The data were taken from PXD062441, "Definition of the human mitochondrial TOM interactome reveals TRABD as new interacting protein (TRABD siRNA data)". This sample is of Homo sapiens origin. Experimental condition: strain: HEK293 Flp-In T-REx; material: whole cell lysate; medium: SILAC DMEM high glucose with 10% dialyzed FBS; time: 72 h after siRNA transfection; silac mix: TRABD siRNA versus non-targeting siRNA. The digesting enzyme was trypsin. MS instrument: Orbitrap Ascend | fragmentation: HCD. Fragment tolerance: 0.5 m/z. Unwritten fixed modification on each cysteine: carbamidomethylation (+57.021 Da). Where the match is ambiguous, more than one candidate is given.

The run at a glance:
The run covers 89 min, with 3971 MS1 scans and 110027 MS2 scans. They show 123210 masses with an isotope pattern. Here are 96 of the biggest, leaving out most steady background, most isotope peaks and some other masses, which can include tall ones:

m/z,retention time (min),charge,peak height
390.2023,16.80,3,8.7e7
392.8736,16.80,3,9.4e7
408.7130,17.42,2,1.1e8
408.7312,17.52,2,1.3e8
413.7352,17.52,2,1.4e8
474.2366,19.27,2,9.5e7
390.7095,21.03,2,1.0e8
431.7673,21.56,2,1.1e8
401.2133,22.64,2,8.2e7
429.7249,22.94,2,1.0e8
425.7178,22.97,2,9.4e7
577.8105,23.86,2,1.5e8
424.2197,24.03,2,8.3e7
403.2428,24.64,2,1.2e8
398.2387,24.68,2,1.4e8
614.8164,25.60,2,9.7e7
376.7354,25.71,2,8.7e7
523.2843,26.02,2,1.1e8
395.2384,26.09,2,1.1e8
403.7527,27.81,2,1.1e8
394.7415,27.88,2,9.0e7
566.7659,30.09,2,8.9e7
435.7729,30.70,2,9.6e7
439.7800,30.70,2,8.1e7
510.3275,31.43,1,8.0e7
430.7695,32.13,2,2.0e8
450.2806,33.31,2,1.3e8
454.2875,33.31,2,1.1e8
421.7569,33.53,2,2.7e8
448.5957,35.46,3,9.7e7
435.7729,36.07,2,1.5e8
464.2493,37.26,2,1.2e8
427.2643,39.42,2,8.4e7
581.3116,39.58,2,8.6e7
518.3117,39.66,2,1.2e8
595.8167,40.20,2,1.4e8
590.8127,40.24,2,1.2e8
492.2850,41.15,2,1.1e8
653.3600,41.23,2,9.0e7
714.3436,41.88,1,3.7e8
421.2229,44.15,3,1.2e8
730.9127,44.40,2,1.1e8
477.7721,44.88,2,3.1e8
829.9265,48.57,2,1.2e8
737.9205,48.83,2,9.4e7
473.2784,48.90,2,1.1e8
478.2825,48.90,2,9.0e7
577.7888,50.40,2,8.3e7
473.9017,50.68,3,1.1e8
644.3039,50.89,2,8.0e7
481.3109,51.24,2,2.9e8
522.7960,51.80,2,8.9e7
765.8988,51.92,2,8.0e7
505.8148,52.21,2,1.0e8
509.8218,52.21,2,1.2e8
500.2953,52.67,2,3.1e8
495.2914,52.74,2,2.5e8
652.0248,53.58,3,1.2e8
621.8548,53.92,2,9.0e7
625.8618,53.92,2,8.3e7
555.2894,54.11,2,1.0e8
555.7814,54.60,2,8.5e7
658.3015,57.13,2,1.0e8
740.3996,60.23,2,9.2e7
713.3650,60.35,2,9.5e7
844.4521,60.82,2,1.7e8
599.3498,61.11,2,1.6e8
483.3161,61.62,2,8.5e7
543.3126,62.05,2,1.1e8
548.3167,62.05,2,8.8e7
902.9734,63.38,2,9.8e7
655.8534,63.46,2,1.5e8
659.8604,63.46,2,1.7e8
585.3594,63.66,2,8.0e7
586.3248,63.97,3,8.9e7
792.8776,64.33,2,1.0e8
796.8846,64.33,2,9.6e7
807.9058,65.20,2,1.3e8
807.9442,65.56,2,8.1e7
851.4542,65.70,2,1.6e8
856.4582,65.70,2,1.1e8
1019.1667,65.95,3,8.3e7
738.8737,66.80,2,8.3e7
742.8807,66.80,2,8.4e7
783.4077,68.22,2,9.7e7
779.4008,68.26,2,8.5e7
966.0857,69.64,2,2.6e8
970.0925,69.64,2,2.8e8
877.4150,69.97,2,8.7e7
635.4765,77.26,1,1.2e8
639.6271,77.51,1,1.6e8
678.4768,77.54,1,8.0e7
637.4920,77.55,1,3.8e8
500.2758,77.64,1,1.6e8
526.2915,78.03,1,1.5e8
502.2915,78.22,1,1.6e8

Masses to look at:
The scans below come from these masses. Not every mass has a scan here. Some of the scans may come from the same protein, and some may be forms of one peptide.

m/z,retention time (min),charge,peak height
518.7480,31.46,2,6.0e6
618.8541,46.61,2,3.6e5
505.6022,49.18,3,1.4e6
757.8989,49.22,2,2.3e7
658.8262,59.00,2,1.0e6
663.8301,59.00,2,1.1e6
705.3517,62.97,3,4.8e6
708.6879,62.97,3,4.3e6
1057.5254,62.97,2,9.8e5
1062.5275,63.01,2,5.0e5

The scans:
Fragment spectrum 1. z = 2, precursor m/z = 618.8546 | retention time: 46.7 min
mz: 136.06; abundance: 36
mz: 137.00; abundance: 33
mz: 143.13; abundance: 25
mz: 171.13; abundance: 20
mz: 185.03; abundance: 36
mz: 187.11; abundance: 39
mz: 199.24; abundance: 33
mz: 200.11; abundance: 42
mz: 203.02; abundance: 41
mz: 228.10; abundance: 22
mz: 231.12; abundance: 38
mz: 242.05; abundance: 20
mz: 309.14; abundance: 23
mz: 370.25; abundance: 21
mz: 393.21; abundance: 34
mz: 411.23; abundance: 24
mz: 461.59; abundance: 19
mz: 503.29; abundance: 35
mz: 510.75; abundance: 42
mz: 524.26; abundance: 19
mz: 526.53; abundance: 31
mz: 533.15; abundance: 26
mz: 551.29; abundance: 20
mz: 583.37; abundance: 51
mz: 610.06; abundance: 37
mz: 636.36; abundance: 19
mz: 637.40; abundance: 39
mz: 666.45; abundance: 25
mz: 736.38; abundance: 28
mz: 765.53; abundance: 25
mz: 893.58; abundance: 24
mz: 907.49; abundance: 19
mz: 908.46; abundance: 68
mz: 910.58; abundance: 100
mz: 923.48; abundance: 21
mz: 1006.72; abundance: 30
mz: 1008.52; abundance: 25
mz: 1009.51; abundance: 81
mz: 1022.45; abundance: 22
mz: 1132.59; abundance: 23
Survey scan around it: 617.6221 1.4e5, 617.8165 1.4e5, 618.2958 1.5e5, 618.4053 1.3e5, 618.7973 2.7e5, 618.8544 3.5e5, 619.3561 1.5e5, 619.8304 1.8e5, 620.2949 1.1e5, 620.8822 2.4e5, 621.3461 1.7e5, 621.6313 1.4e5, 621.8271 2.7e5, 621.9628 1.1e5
First choice: TELQQLIQQK[+8.0142], 0.99
Explained peaks:
mz: 136.06; abundance: 36; id: ?
mz: 137.00; abundance: 33; id: ?
mz: 143.13; abundance: 25; id: ?
mz: 171.13; abundance: 20; id: ?
mz: 185.03; abundance: 36; id: ?
mz: 187.11; abundance: 39; id: ?
mz: 199.24; abundance: 33; id: ?
mz: 200.11; abundance: 42; id: ?
mz: 203.02; abundance: 41; id: a(2)
mz: 228.10; abundance: 22; id: ?
mz: 231.12; abundance: 38; id: b(2)
mz: 242.05; abundance: 20; id: ?
mz: 309.14; abundance: 23; id: ?
mz: 370.25; abundance: 21; id: ?
mz: 393.21; abundance: 34; id: y(3)-H2O
mz: 411.23; abundance: 24; id: y(3)
mz: 461.59; abundance: 19; id: ?
mz: 503.29; abundance: 35; id: ?
mz: 510.75; abundance: 42; id: ?
mz: 524.26; abundance: 19; id: y(4)
mz: 526.53; abundance: 31; id: ?
mz: 533.15; abundance: 26; id: ?
mz: 551.29; abundance: 20; id: ?
mz: 583.37; abundance: 51; id: ?
mz: 610.06; abundance: 37; id: precursor-H2O++
mz: 636.36; abundance: 19; id: ?
mz: 637.40; abundance: 39; id: y(5)
mz: 666.45; abundance: 25; id: ?
mz: 736.38; abundance: 28; id: ?
mz: 765.53; abundance: 25; id: y(6)
mz: 893.58; abundance: 24; id: y(7)
mz: 907.49; abundance: 19; id: ?
mz: 908.46; abundance: 68; id: ?
mz: 910.58; abundance: 100; id: ?
mz: 923.48; abundance: 21; id: ?
mz: 1006.72; abundance: 30; id: y(8)
mz: 1008.52; abundance: 25; id: ?
mz: 1009.51; abundance: 81; id: ?
mz: 1022.45; abundance: 22; id: ?
mz: 1132.59; abundance: 23; id: ?

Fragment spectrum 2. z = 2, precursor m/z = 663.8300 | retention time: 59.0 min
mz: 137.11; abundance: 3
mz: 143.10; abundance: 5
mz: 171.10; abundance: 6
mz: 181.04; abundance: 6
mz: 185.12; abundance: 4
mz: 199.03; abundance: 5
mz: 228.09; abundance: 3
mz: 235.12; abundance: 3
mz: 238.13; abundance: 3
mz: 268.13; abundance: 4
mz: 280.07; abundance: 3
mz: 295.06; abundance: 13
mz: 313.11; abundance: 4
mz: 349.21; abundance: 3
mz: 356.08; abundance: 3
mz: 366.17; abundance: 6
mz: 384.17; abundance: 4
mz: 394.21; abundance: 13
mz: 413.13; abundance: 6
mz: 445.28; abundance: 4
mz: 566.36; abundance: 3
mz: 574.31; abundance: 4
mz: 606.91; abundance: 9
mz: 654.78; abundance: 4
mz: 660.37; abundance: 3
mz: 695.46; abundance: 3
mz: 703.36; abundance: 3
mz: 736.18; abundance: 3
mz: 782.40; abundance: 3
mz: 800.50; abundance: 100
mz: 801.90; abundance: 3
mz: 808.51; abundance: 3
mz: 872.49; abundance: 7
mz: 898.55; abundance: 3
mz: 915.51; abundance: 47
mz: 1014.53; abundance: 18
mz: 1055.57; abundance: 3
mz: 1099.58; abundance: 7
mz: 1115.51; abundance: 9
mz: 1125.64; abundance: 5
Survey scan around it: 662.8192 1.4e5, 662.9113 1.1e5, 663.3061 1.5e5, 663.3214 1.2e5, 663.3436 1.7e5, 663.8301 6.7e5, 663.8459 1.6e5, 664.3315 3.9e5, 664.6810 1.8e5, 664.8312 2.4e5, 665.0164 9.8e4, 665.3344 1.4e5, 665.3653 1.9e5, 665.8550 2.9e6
First choice: GGPTVDPEELFR[+10.0083], 0.99
Explained peaks:
mz: 137.11; abundance: 3; id: ?
mz: 143.10; abundance: 5; id: ?
mz: 171.10; abundance: 6; id: ?
mz: 181.04; abundance: 6; id: ?
mz: 185.12; abundance: 4; id: y(1)
mz: 199.03; abundance: 5; id: ?
mz: 228.09; abundance: 3; id: ?
mz: 235.12; abundance: 3; id: ?
mz: 238.13; abundance: 3; id: ?
mz: 268.13; abundance: 4; id: ?
mz: 280.07; abundance: 3; id: ?
mz: 295.06; abundance: 13; id: b(4)-H2O
mz: 313.11; abundance: 4; id: b(4)
mz: 349.21; abundance: 3; id: ?
mz: 356.08; abundance: 3; id: ?
mz: 366.17; abundance: 6; id: ?
mz: 384.17; abundance: 4; id: a(5)
mz: 394.21; abundance: 13; id: b(5)-H2O
mz: 413.13; abundance: 6; id: ?
mz: 445.28; abundance: 4; id: y(3)
mz: 566.36; abundance: 3; id: ?
mz: 574.31; abundance: 4; id: y(4)
mz: 606.91; abundance: 9; id: y(10)++
mz: 654.78; abundance: 4; id: precursor-H2O++
mz: 660.37; abundance: 3; id: ?
mz: 695.46; abundance: 3; id: ?
mz: 703.36; abundance: 3; id: y(5)
mz: 736.18; abundance: 3; id: ?
mz: 782.40; abundance: 3; id: y(6)-H2O
mz: 800.50; abundance: 100; id: y(6)
mz: 801.90; abundance: 3; id: ?
mz: 808.51; abundance: 3; id: ?
mz: 872.49; abundance: 7; id: ?
mz: 898.55; abundance: 3; id: ?
mz: 915.51; abundance: 47; id: y(7)
mz: 1014.53; abundance: 18; id: y(8)
mz: 1055.57; abundance: 3; id: ?
mz: 1099.58; abundance: 7; id: ?
mz: 1115.51; abundance: 9; id: y(9)
mz: 1125.64; abundance: 5; id: ?

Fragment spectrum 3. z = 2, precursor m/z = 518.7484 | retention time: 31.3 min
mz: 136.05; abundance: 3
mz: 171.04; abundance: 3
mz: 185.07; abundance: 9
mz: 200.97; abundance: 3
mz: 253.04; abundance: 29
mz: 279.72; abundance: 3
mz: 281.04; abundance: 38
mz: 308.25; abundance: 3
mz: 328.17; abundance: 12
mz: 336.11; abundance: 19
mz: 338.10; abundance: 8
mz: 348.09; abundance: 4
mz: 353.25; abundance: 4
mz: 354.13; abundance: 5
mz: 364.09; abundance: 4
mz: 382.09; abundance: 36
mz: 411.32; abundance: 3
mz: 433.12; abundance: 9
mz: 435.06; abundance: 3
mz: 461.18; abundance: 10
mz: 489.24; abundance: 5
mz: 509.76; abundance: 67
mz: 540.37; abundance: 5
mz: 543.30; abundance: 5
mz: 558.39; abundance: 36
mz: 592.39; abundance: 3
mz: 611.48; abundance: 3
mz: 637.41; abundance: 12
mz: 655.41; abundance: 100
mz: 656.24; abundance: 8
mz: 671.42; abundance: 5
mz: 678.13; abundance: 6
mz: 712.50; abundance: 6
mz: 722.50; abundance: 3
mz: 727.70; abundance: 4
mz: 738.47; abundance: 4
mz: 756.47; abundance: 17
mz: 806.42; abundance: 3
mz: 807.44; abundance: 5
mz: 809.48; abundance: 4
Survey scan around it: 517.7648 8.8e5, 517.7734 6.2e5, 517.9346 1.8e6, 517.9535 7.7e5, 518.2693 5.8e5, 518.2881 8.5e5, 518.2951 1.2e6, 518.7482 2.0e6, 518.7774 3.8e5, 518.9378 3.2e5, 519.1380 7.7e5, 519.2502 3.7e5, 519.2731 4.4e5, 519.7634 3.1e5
First choice: LNPGCFYR[+10.0083], 0.85
Explained peaks:
mz: 136.05; abundance: 3; id: Y immonium
mz: 171.04; abundance: 3; id: ?
mz: 185.07; abundance: 9; id: y(1)
mz: 200.97; abundance: 3; id: ?
mz: 253.04; abundance: 29; id: ?
mz: 279.72; abundance: 3; id: ?
mz: 281.04; abundance: 38; id: ?
mz: 308.25; abundance: 3; id: b(3)-NH3
mz: 328.17; abundance: 12; id: y(4)++
mz: 336.11; abundance: 19; id: ?
mz: 338.10; abundance: 8; id: ?
mz: 348.09; abundance: 4; id: y(2)
mz: 353.25; abundance: 4; id: ?
mz: 354.13; abundance: 5; id: ?
mz: 364.09; abundance: 4; id: b(4)-H2O
mz: 382.09; abundance: 36; id: b(4)
mz: 411.32; abundance: 3; id: ?
mz: 433.12; abundance: 9; id: ?
mz: 435.06; abundance: 3; id: ?
mz: 461.18; abundance: 10; id: ?
mz: 489.24; abundance: 5; id: ?
mz: 509.76; abundance: 67; id: precursor-H2O++
mz: 540.37; abundance: 5; id: ?
mz: 543.30; abundance: 5; id: ?
mz: 558.39; abundance: 36; id: ?
mz: 592.39; abundance: 3; id: ?
mz: 611.48; abundance: 3; id: ?
mz: 637.41; abundance: 12; id: ?
mz: 655.41; abundance: 100; id: y(4)
mz: 656.24; abundance: 8; id: y(4) isotope
mz: 671.42; abundance: 5; id: b(6)-H2O
mz: 678.13; abundance: 6; id: ?
mz: 712.50; abundance: 6; id: y(5)
mz: 722.50; abundance: 3; id: ?
mz: 727.70; abundance: 4; id: ?
mz: 738.47; abundance: 4; id: ?
mz: 756.47; abundance: 17; id: ?
mz: 806.42; abundance: 3; id: ?
mz: 807.44; abundance: 5; id: ?
mz: 809.48; abundance: 4; id: y(6)

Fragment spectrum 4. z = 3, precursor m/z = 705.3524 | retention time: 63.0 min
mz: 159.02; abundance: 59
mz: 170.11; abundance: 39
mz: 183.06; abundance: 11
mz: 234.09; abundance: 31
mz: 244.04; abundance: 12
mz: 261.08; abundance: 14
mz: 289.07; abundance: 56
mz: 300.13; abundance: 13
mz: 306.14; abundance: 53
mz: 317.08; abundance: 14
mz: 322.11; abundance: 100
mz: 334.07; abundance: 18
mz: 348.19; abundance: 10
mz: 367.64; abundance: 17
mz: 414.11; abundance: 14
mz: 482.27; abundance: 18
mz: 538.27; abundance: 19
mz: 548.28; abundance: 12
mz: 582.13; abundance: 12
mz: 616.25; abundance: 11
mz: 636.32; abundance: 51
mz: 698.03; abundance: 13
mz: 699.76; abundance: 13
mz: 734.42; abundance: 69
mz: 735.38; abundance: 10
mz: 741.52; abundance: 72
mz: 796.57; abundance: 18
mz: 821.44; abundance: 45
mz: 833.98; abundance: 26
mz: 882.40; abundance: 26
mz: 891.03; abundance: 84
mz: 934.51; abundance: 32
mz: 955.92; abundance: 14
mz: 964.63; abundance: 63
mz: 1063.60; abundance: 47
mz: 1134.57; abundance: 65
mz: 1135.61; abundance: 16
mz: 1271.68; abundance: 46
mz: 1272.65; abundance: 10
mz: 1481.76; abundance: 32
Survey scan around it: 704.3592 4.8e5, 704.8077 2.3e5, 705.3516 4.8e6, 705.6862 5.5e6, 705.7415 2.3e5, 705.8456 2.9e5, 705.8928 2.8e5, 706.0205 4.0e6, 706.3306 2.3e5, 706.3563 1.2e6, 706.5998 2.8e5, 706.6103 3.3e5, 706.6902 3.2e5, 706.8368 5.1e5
First choice: WFNGQPIHAELSPVTDFR, 0.99
Explained peaks:
mz: 159.02; abundance: 59; id: W immonium
mz: 170.11; abundance: 39; id: ?
mz: 183.06; abundance: 11; id: ?
mz: 234.09; abundance: 31; id: ?
mz: 244.04; abundance: 12; id: ?
mz: 261.08; abundance: 14; id: ?
mz: 289.07; abundance: 56; id: ?
mz: 300.13; abundance: 13; id: ?
mz: 306.14; abundance: 53; id: a(2)
mz: 317.08; abundance: 14; id: b(5)++ or b(2)-NH3
mz: 322.11; abundance: 100; id: y(2)
mz: 334.07; abundance: 18; id: b(2)
mz: 348.19; abundance: 10; id: ?
mz: 367.64; abundance: 17; id: y(6)++
mz: 414.11; abundance: 14; id: ?
mz: 482.27; abundance: 18; id: ?
mz: 538.27; abundance: 19; id: y(4)
mz: 548.28; abundance: 12; id: ?
mz: 582.13; abundance: 12; id: b(10)-H2O++ or b(10)-NH3++
mz: 616.25; abundance: 11; id: b(5)-NH3
mz: 636.32; abundance: 51; id: y(11)++
mz: 698.03; abundance: 13; id: ?
mz: 699.76; abundance: 13; id: ?
mz: 734.42; abundance: 69; id: y(6)
mz: 735.38; abundance: 10; id: y(6) isotope
mz: 741.52; abundance: 72; id: y(13)++
mz: 796.57; abundance: 18; id: y(14)-H2O++
mz: 821.44; abundance: 45; id: y(7)
mz: 833.98; abundance: 26; id: y(15)++
mz: 882.40; abundance: 26; id: ?
mz: 891.03; abundance: 84; id: y(16)++
mz: 934.51; abundance: 32; id: y(8)
mz: 955.92; abundance: 14; id: ?
mz: 964.63; abundance: 63; id: y(17)++
mz: 1063.60; abundance: 47; id: y(9)
mz: 1134.57; abundance: 65; id: y(10)
mz: 1135.61; abundance: 16; id: y(10) isotope
mz: 1271.68; abundance: 46; id: y(11)
mz: 1272.65; abundance: 10; id: y(11) isotope
mz: 1481.76; abundance: 32; id: y(13)

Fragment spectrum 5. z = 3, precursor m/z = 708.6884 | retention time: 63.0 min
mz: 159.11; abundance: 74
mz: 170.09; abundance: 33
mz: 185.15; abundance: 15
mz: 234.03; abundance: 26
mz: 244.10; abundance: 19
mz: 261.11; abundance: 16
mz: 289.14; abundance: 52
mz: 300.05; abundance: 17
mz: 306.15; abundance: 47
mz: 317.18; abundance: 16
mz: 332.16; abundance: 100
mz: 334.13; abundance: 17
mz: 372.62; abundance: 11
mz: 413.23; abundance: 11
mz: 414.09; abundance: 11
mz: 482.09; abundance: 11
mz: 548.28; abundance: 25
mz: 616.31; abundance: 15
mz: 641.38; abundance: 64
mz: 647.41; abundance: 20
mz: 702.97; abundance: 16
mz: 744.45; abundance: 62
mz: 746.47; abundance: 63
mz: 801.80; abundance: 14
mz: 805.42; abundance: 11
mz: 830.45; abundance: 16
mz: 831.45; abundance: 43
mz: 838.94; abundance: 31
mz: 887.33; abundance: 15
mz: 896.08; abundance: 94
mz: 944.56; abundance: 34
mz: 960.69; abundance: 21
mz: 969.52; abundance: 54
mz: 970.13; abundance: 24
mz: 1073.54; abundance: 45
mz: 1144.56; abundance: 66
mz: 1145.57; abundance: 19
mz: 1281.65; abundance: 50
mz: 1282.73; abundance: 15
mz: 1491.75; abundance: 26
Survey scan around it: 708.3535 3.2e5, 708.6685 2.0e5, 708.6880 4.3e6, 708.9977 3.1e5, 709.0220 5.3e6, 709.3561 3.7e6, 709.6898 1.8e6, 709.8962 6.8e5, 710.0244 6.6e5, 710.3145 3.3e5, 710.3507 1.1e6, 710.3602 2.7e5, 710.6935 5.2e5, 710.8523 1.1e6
Compared with scan 4, this peptide measures about 10.01 Da heavier. The peaks in common include scan 4's b(2). Shifted by that mass, divided by the ion's charge: that scan's y(2) to 332.16, y(4) to 548.28, y(6) to 744.45, y(6)++ to 372.62, y(7) to 831.45.
First choice: WFNGQPIHAELSPVTDFR[+10.0083], 0.99
Explained peaks:
mz: 159.11; abundance: 74; id: W immonium
mz: 170.09; abundance: 33; id: ?
mz: 185.15; abundance: 15; id: y(1)
mz: 234.03; abundance: 26; id: ?
mz: 244.10; abundance: 19; id: ?
mz: 261.11; abundance: 16; id: ?
mz: 289.14; abundance: 52; id: ?
mz: 300.05; abundance: 17; id: ?
mz: 306.15; abundance: 47; id: a(2)
mz: 317.18; abundance: 16; id: b(5)++ or b(2)-NH3
mz: 332.16; abundance: 100; id: y(2)
mz: 334.13; abundance: 17; id: b(2)
mz: 372.62; abundance: 11; id: y(6)++
mz: 413.23; abundance: 11; id: ?
mz: 414.09; abundance: 11; id: ?
mz: 482.09; abundance: 11; id: ?
mz: 548.28; abundance: 25; id: y(4)
mz: 616.31; abundance: 15; id: b(5)-NH3
mz: 641.38; abundance: 64; id: y(11)++
mz: 647.41; abundance: 20; id: y(5) or b(11)++
mz: 702.97; abundance: 16; id: precursor-H2O+++
mz: 744.45; abundance: 62; id: y(6)
mz: 746.47; abundance: 63; id: y(13)++
mz: 801.80; abundance: 14; id: ?
mz: 805.42; abundance: 11; id: ?
mz: 830.45; abundance: 16; id: ?
mz: 831.45; abundance: 43; id: y(7)
mz: 838.94; abundance: 31; id: y(15)++
mz: 887.33; abundance: 15; id: ?
mz: 896.08; abundance: 94; id: y(16)++
mz: 944.56; abundance: 34; id: y(8)
mz: 960.69; abundance: 21; id: y(17)-H2O++
mz: 969.52; abundance: 54; id: y(17)++
mz: 970.13; abundance: 24; id: ?
mz: 1073.54; abundance: 45; id: y(9)
mz: 1144.56; abundance: 66; id: y(10)
mz: 1145.57; abundance: 19; id: y(10) isotope
mz: 1281.65; abundance: 50; id: y(11)
mz: 1282.73; abundance: 15; id: y(11) isotope
mz: 1491.75; abundance: 26; id: y(13)

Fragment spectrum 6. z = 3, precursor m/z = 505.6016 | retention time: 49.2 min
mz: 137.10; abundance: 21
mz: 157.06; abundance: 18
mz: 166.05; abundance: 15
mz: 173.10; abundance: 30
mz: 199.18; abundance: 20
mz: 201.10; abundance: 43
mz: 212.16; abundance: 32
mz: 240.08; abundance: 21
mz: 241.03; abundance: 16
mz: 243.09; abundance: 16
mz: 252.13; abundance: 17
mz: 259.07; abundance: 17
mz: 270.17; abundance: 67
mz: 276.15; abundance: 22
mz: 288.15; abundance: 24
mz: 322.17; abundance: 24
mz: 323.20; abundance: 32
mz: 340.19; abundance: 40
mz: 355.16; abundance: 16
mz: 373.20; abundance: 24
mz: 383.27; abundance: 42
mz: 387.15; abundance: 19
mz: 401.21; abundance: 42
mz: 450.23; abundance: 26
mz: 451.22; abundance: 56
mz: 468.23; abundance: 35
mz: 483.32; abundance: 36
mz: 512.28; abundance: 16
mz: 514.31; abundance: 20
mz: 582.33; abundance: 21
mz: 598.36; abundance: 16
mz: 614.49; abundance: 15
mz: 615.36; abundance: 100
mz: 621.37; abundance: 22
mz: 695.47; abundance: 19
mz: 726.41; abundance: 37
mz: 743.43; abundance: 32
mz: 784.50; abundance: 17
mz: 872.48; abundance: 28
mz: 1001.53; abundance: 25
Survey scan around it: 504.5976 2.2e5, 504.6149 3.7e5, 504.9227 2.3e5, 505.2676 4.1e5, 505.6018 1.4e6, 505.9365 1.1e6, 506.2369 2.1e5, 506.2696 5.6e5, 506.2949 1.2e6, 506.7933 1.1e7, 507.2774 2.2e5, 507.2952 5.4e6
First choice: ISSLLEEQFQQGK[+8.0142], 0.99
Explained peaks:
mz: 137.10; abundance: 21; id: y(1)-H2O
mz: 157.06; abundance: 18; id: ?
mz: 166.05; abundance: 15; id: ?
mz: 173.10; abundance: 30; id: a(2)
mz: 199.18; abundance: 20; id: ?
mz: 201.10; abundance: 43; id: b(2)
mz: 212.16; abundance: 32; id: y(2)
mz: 240.08; abundance: 21; id: ?
mz: 241.03; abundance: 16; id: ?
mz: 243.09; abundance: 16; id: ?
mz: 252.13; abundance: 17; id: ?
mz: 259.07; abundance: 17; id: ?
mz: 270.17; abundance: 67; id: b(3)-H2O
mz: 276.15; abundance: 22; id: ?
mz: 288.15; abundance: 24; id: b(3)
mz: 322.17; abundance: 24; id: b(6)++ or y(3)-H2O
mz: 323.20; abundance: 32; id: y(3)-NH3
mz: 340.19; abundance: 40; id: y(3)
mz: 355.16; abundance: 16; id: ?
mz: 373.20; abundance: 24; id: ?
mz: 383.27; abundance: 42; id: b(4)-H2O
mz: 387.15; abundance: 19; id: b(7)++
mz: 401.21; abundance: 42; id: b(4)
mz: 450.23; abundance: 26; id: y(4)-H2O
mz: 451.22; abundance: 56; id: b(8)++ or y(4)-NH3
mz: 468.23; abundance: 35; id: y(4)
mz: 483.32; abundance: 36; id: ?
mz: 512.28; abundance: 16; id: ?
mz: 514.31; abundance: 20; id: b(5)
mz: 582.33; abundance: 21; id: ?
mz: 598.36; abundance: 16; id: y(5)-NH3
mz: 614.49; abundance: 15; id: y(10)++
mz: 615.36; abundance: 100; id: y(5)
mz: 621.37; abundance: 22; id: ?
mz: 695.47; abundance: 19; id: ?
mz: 726.41; abundance: 37; id: ?
mz: 743.43; abundance: 32; id: y(6)
mz: 784.50; abundance: 17; id: ?
mz: 872.48; abundance: 28; id: y(7)
mz: 1001.53; abundance: 25; id: y(8)

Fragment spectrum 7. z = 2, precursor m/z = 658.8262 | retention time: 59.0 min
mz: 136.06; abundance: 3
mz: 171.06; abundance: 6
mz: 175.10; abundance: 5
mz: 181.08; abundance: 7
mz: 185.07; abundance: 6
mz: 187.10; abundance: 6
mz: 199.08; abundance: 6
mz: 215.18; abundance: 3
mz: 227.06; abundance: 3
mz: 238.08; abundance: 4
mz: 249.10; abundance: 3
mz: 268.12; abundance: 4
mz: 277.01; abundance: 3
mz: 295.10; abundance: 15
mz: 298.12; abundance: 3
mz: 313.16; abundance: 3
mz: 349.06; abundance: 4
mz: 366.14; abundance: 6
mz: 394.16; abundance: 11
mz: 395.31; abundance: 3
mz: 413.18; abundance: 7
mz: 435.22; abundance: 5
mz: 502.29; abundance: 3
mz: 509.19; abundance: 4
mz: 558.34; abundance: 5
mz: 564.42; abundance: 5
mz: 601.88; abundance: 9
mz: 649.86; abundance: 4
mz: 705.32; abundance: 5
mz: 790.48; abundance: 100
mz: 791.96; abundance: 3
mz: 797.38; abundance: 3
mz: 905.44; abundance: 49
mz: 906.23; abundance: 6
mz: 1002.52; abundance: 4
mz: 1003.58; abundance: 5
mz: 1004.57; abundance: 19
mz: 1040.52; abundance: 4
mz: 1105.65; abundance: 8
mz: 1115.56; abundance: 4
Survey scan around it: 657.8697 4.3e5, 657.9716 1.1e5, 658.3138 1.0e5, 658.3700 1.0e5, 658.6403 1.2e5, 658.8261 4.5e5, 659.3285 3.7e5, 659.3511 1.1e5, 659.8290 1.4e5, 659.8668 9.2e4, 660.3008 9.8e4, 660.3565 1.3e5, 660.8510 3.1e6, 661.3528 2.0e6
Against scan 2, the neutral mass is about 10.01 Da lighter. The peaks in common include that scan's b(4). Moved by the same mass: scan 2's y(1) to 175.10, y(3) to 435.22, y(4) to 564.42, y(6) to 790.48, y(7) to 905.44.
First choice: GGPTVDPEELFR, 0.99
Explained peaks:
mz: 136.06; abundance: 3; id: ?
mz: 171.06; abundance: 6; id: ?
mz: 175.10; abundance: 5; id: y(1)
mz: 181.08; abundance: 7; id: ?
mz: 185.07; abundance: 6; id: ?
mz: 187.10; abundance: 6; id: ?
mz: 199.08; abundance: 6; id: ?
mz: 215.18; abundance: 3; id: ?
mz: 227.06; abundance: 3; id: ?
mz: 238.08; abundance: 4; id: ?
mz: 249.10; abundance: 3; id: ?
mz: 268.12; abundance: 4; id: ?
mz: 277.01; abundance: 3; id: ?
mz: 295.10; abundance: 15; id: b(4)-H2O
mz: 298.12; abundance: 3; id: ?
mz: 313.16; abundance: 3; id: b(4)
mz: 349.06; abundance: 4; id: ?
mz: 366.14; abundance: 6; id: ?
mz: 394.16; abundance: 11; id: b(5)-H2O
mz: 395.31; abundance: 3; id: b(5)-H2O isotope
mz: 413.18; abundance: 7; id: ?
mz: 435.22; abundance: 5; id: y(3)
mz: 502.29; abundance: 3; id: ?
mz: 509.19; abundance: 4; id: b(6)-H2O
mz: 558.34; abundance: 5; id: ?
mz: 564.42; abundance: 5; id: y(4)
mz: 601.88; abundance: 9; id: y(10)++
mz: 649.86; abundance: 4; id: precursor-H2O++
mz: 705.32; abundance: 5; id: ?
mz: 790.48; abundance: 100; id: y(6)
mz: 791.96; abundance: 3; id: ?
mz: 797.38; abundance: 3; id: ?
mz: 905.44; abundance: 49; id: y(7)
mz: 906.23; abundance: 6; id: ?
mz: 1002.52; abundance: 4; id: ?
mz: 1003.58; abundance: 5; id: ?
mz: 1004.57; abundance: 19; id: y(8)
mz: 1040.52; abundance: 4; id: ?
mz: 1105.65; abundance: 8; id: y(9)
mz: 1115.56; abundance: 4; id: ?

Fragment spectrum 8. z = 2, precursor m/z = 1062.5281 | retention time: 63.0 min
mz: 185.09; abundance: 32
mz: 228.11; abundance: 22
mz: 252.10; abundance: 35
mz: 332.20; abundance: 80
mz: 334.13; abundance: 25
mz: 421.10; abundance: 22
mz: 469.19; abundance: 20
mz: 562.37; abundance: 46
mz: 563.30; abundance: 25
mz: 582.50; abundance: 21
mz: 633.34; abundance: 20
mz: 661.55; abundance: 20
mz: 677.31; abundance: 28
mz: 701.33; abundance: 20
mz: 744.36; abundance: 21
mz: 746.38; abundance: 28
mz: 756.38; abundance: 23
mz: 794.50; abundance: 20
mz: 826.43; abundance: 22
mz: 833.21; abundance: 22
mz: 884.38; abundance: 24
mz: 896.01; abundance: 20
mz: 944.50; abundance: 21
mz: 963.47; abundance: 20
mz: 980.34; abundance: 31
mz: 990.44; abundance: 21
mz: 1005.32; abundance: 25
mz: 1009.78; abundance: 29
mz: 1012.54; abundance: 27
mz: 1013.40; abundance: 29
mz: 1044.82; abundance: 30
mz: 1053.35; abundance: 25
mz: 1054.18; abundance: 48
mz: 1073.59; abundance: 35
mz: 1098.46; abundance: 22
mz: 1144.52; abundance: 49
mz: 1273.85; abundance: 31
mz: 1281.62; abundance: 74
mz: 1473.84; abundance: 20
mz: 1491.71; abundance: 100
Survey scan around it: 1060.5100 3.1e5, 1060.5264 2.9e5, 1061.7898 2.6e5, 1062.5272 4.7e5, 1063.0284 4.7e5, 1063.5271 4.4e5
Same neutral mass as scan 5, in a different charge state and at about the same time. The peaks in common include that scan's y(6), y(8), y(9), y(10), y(11), y(13), y(13)++ and y(16)++.
First choice: WFNGQPIHAELSPVTDFR[+10.0083], 0.99
Explained peaks:
mz: 185.09; abundance: 32; id: y(1)
mz: 228.11; abundance: 22; id: ?
mz: 252.10; abundance: 35; id: ?
mz: 332.20; abundance: 80; id: y(2)
mz: 334.13; abundance: 25; id: b(2)
mz: 421.10; abundance: 22; id: ?
mz: 469.19; abundance: 20; id: ?
mz: 562.37; abundance: 46; id: ?
mz: 563.30; abundance: 25; id: ?
mz: 582.50; abundance: 21; id: ?
mz: 633.34; abundance: 20; id: b(5)
mz: 661.55; abundance: 20; id: ?
mz: 677.31; abundance: 28; id: ?
mz: 701.33; abundance: 20; id: ?
mz: 744.36; abundance: 21; id: y(6)
mz: 746.38; abundance: 28; id: y(13)++
mz: 756.38; abundance: 23; id: ?
mz: 794.50; abundance: 20; id: ?
mz: 826.43; abundance: 22; id: b(7)-NH3
mz: 833.21; abundance: 22; id: ?
mz: 884.38; abundance: 24; id: ?
mz: 896.01; abundance: 20; id: y(16)++
mz: 944.50; abundance: 21; id: y(8)
mz: 963.47; abundance: 20; id: b(8)-NH3
mz: 980.34; abundance: 31; id: b(8)
mz: 990.44; abundance: 21; id: ?
mz: 1005.32; abundance: 25; id: ?
mz: 1009.78; abundance: 29; id: ?
mz: 1012.54; abundance: 27; id: ?
mz: 1013.40; abundance: 29; id: ?
mz: 1044.82; abundance: 30; id: ?
mz: 1053.35; abundance: 25; id: precursor-H2O++
mz: 1054.18; abundance: 48; id: ?
mz: 1073.59; abundance: 35; id: y(9)
mz: 1098.46; abundance: 22; id: ?
mz: 1144.52; abundance: 49; id: y(10)
mz: 1273.85; abundance: 31; id: ?
mz: 1281.62; abundance: 74; id: y(11)
mz: 1473.84; abundance: 20; id: y(13)-H2O
mz: 1491.71; abundance: 100; id: y(13)

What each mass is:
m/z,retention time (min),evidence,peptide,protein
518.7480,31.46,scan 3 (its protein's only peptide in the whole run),LNPGCFYR[+10.0083],FNDC3A (rests on one peptide)
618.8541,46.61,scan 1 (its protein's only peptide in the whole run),TELQQLIQQK[+8.0142],PIK3R4 (rests on one peptide)
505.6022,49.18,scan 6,ISSLLEEQFQQGK[+8.0142],RPS8
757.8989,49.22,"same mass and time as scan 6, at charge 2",ISSLLEEQFQQGK[+8.0142],RPS8
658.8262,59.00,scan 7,GGPTVDPEELFR,DNAJA3
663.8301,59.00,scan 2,GGPTVDPEELFR[+10.0083],DNAJA3
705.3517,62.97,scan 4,WFNGQPIHAELSPVTDFR,U2AF1
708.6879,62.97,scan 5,WFNGQPIHAELSPVTDFR[+10.0083],U2AF1
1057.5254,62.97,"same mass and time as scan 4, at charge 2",WFNGQPIHAELSPVTDFR,U2AF1
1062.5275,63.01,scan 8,WFNGQPIHAELSPVTDFR[+10.0083],U2AF1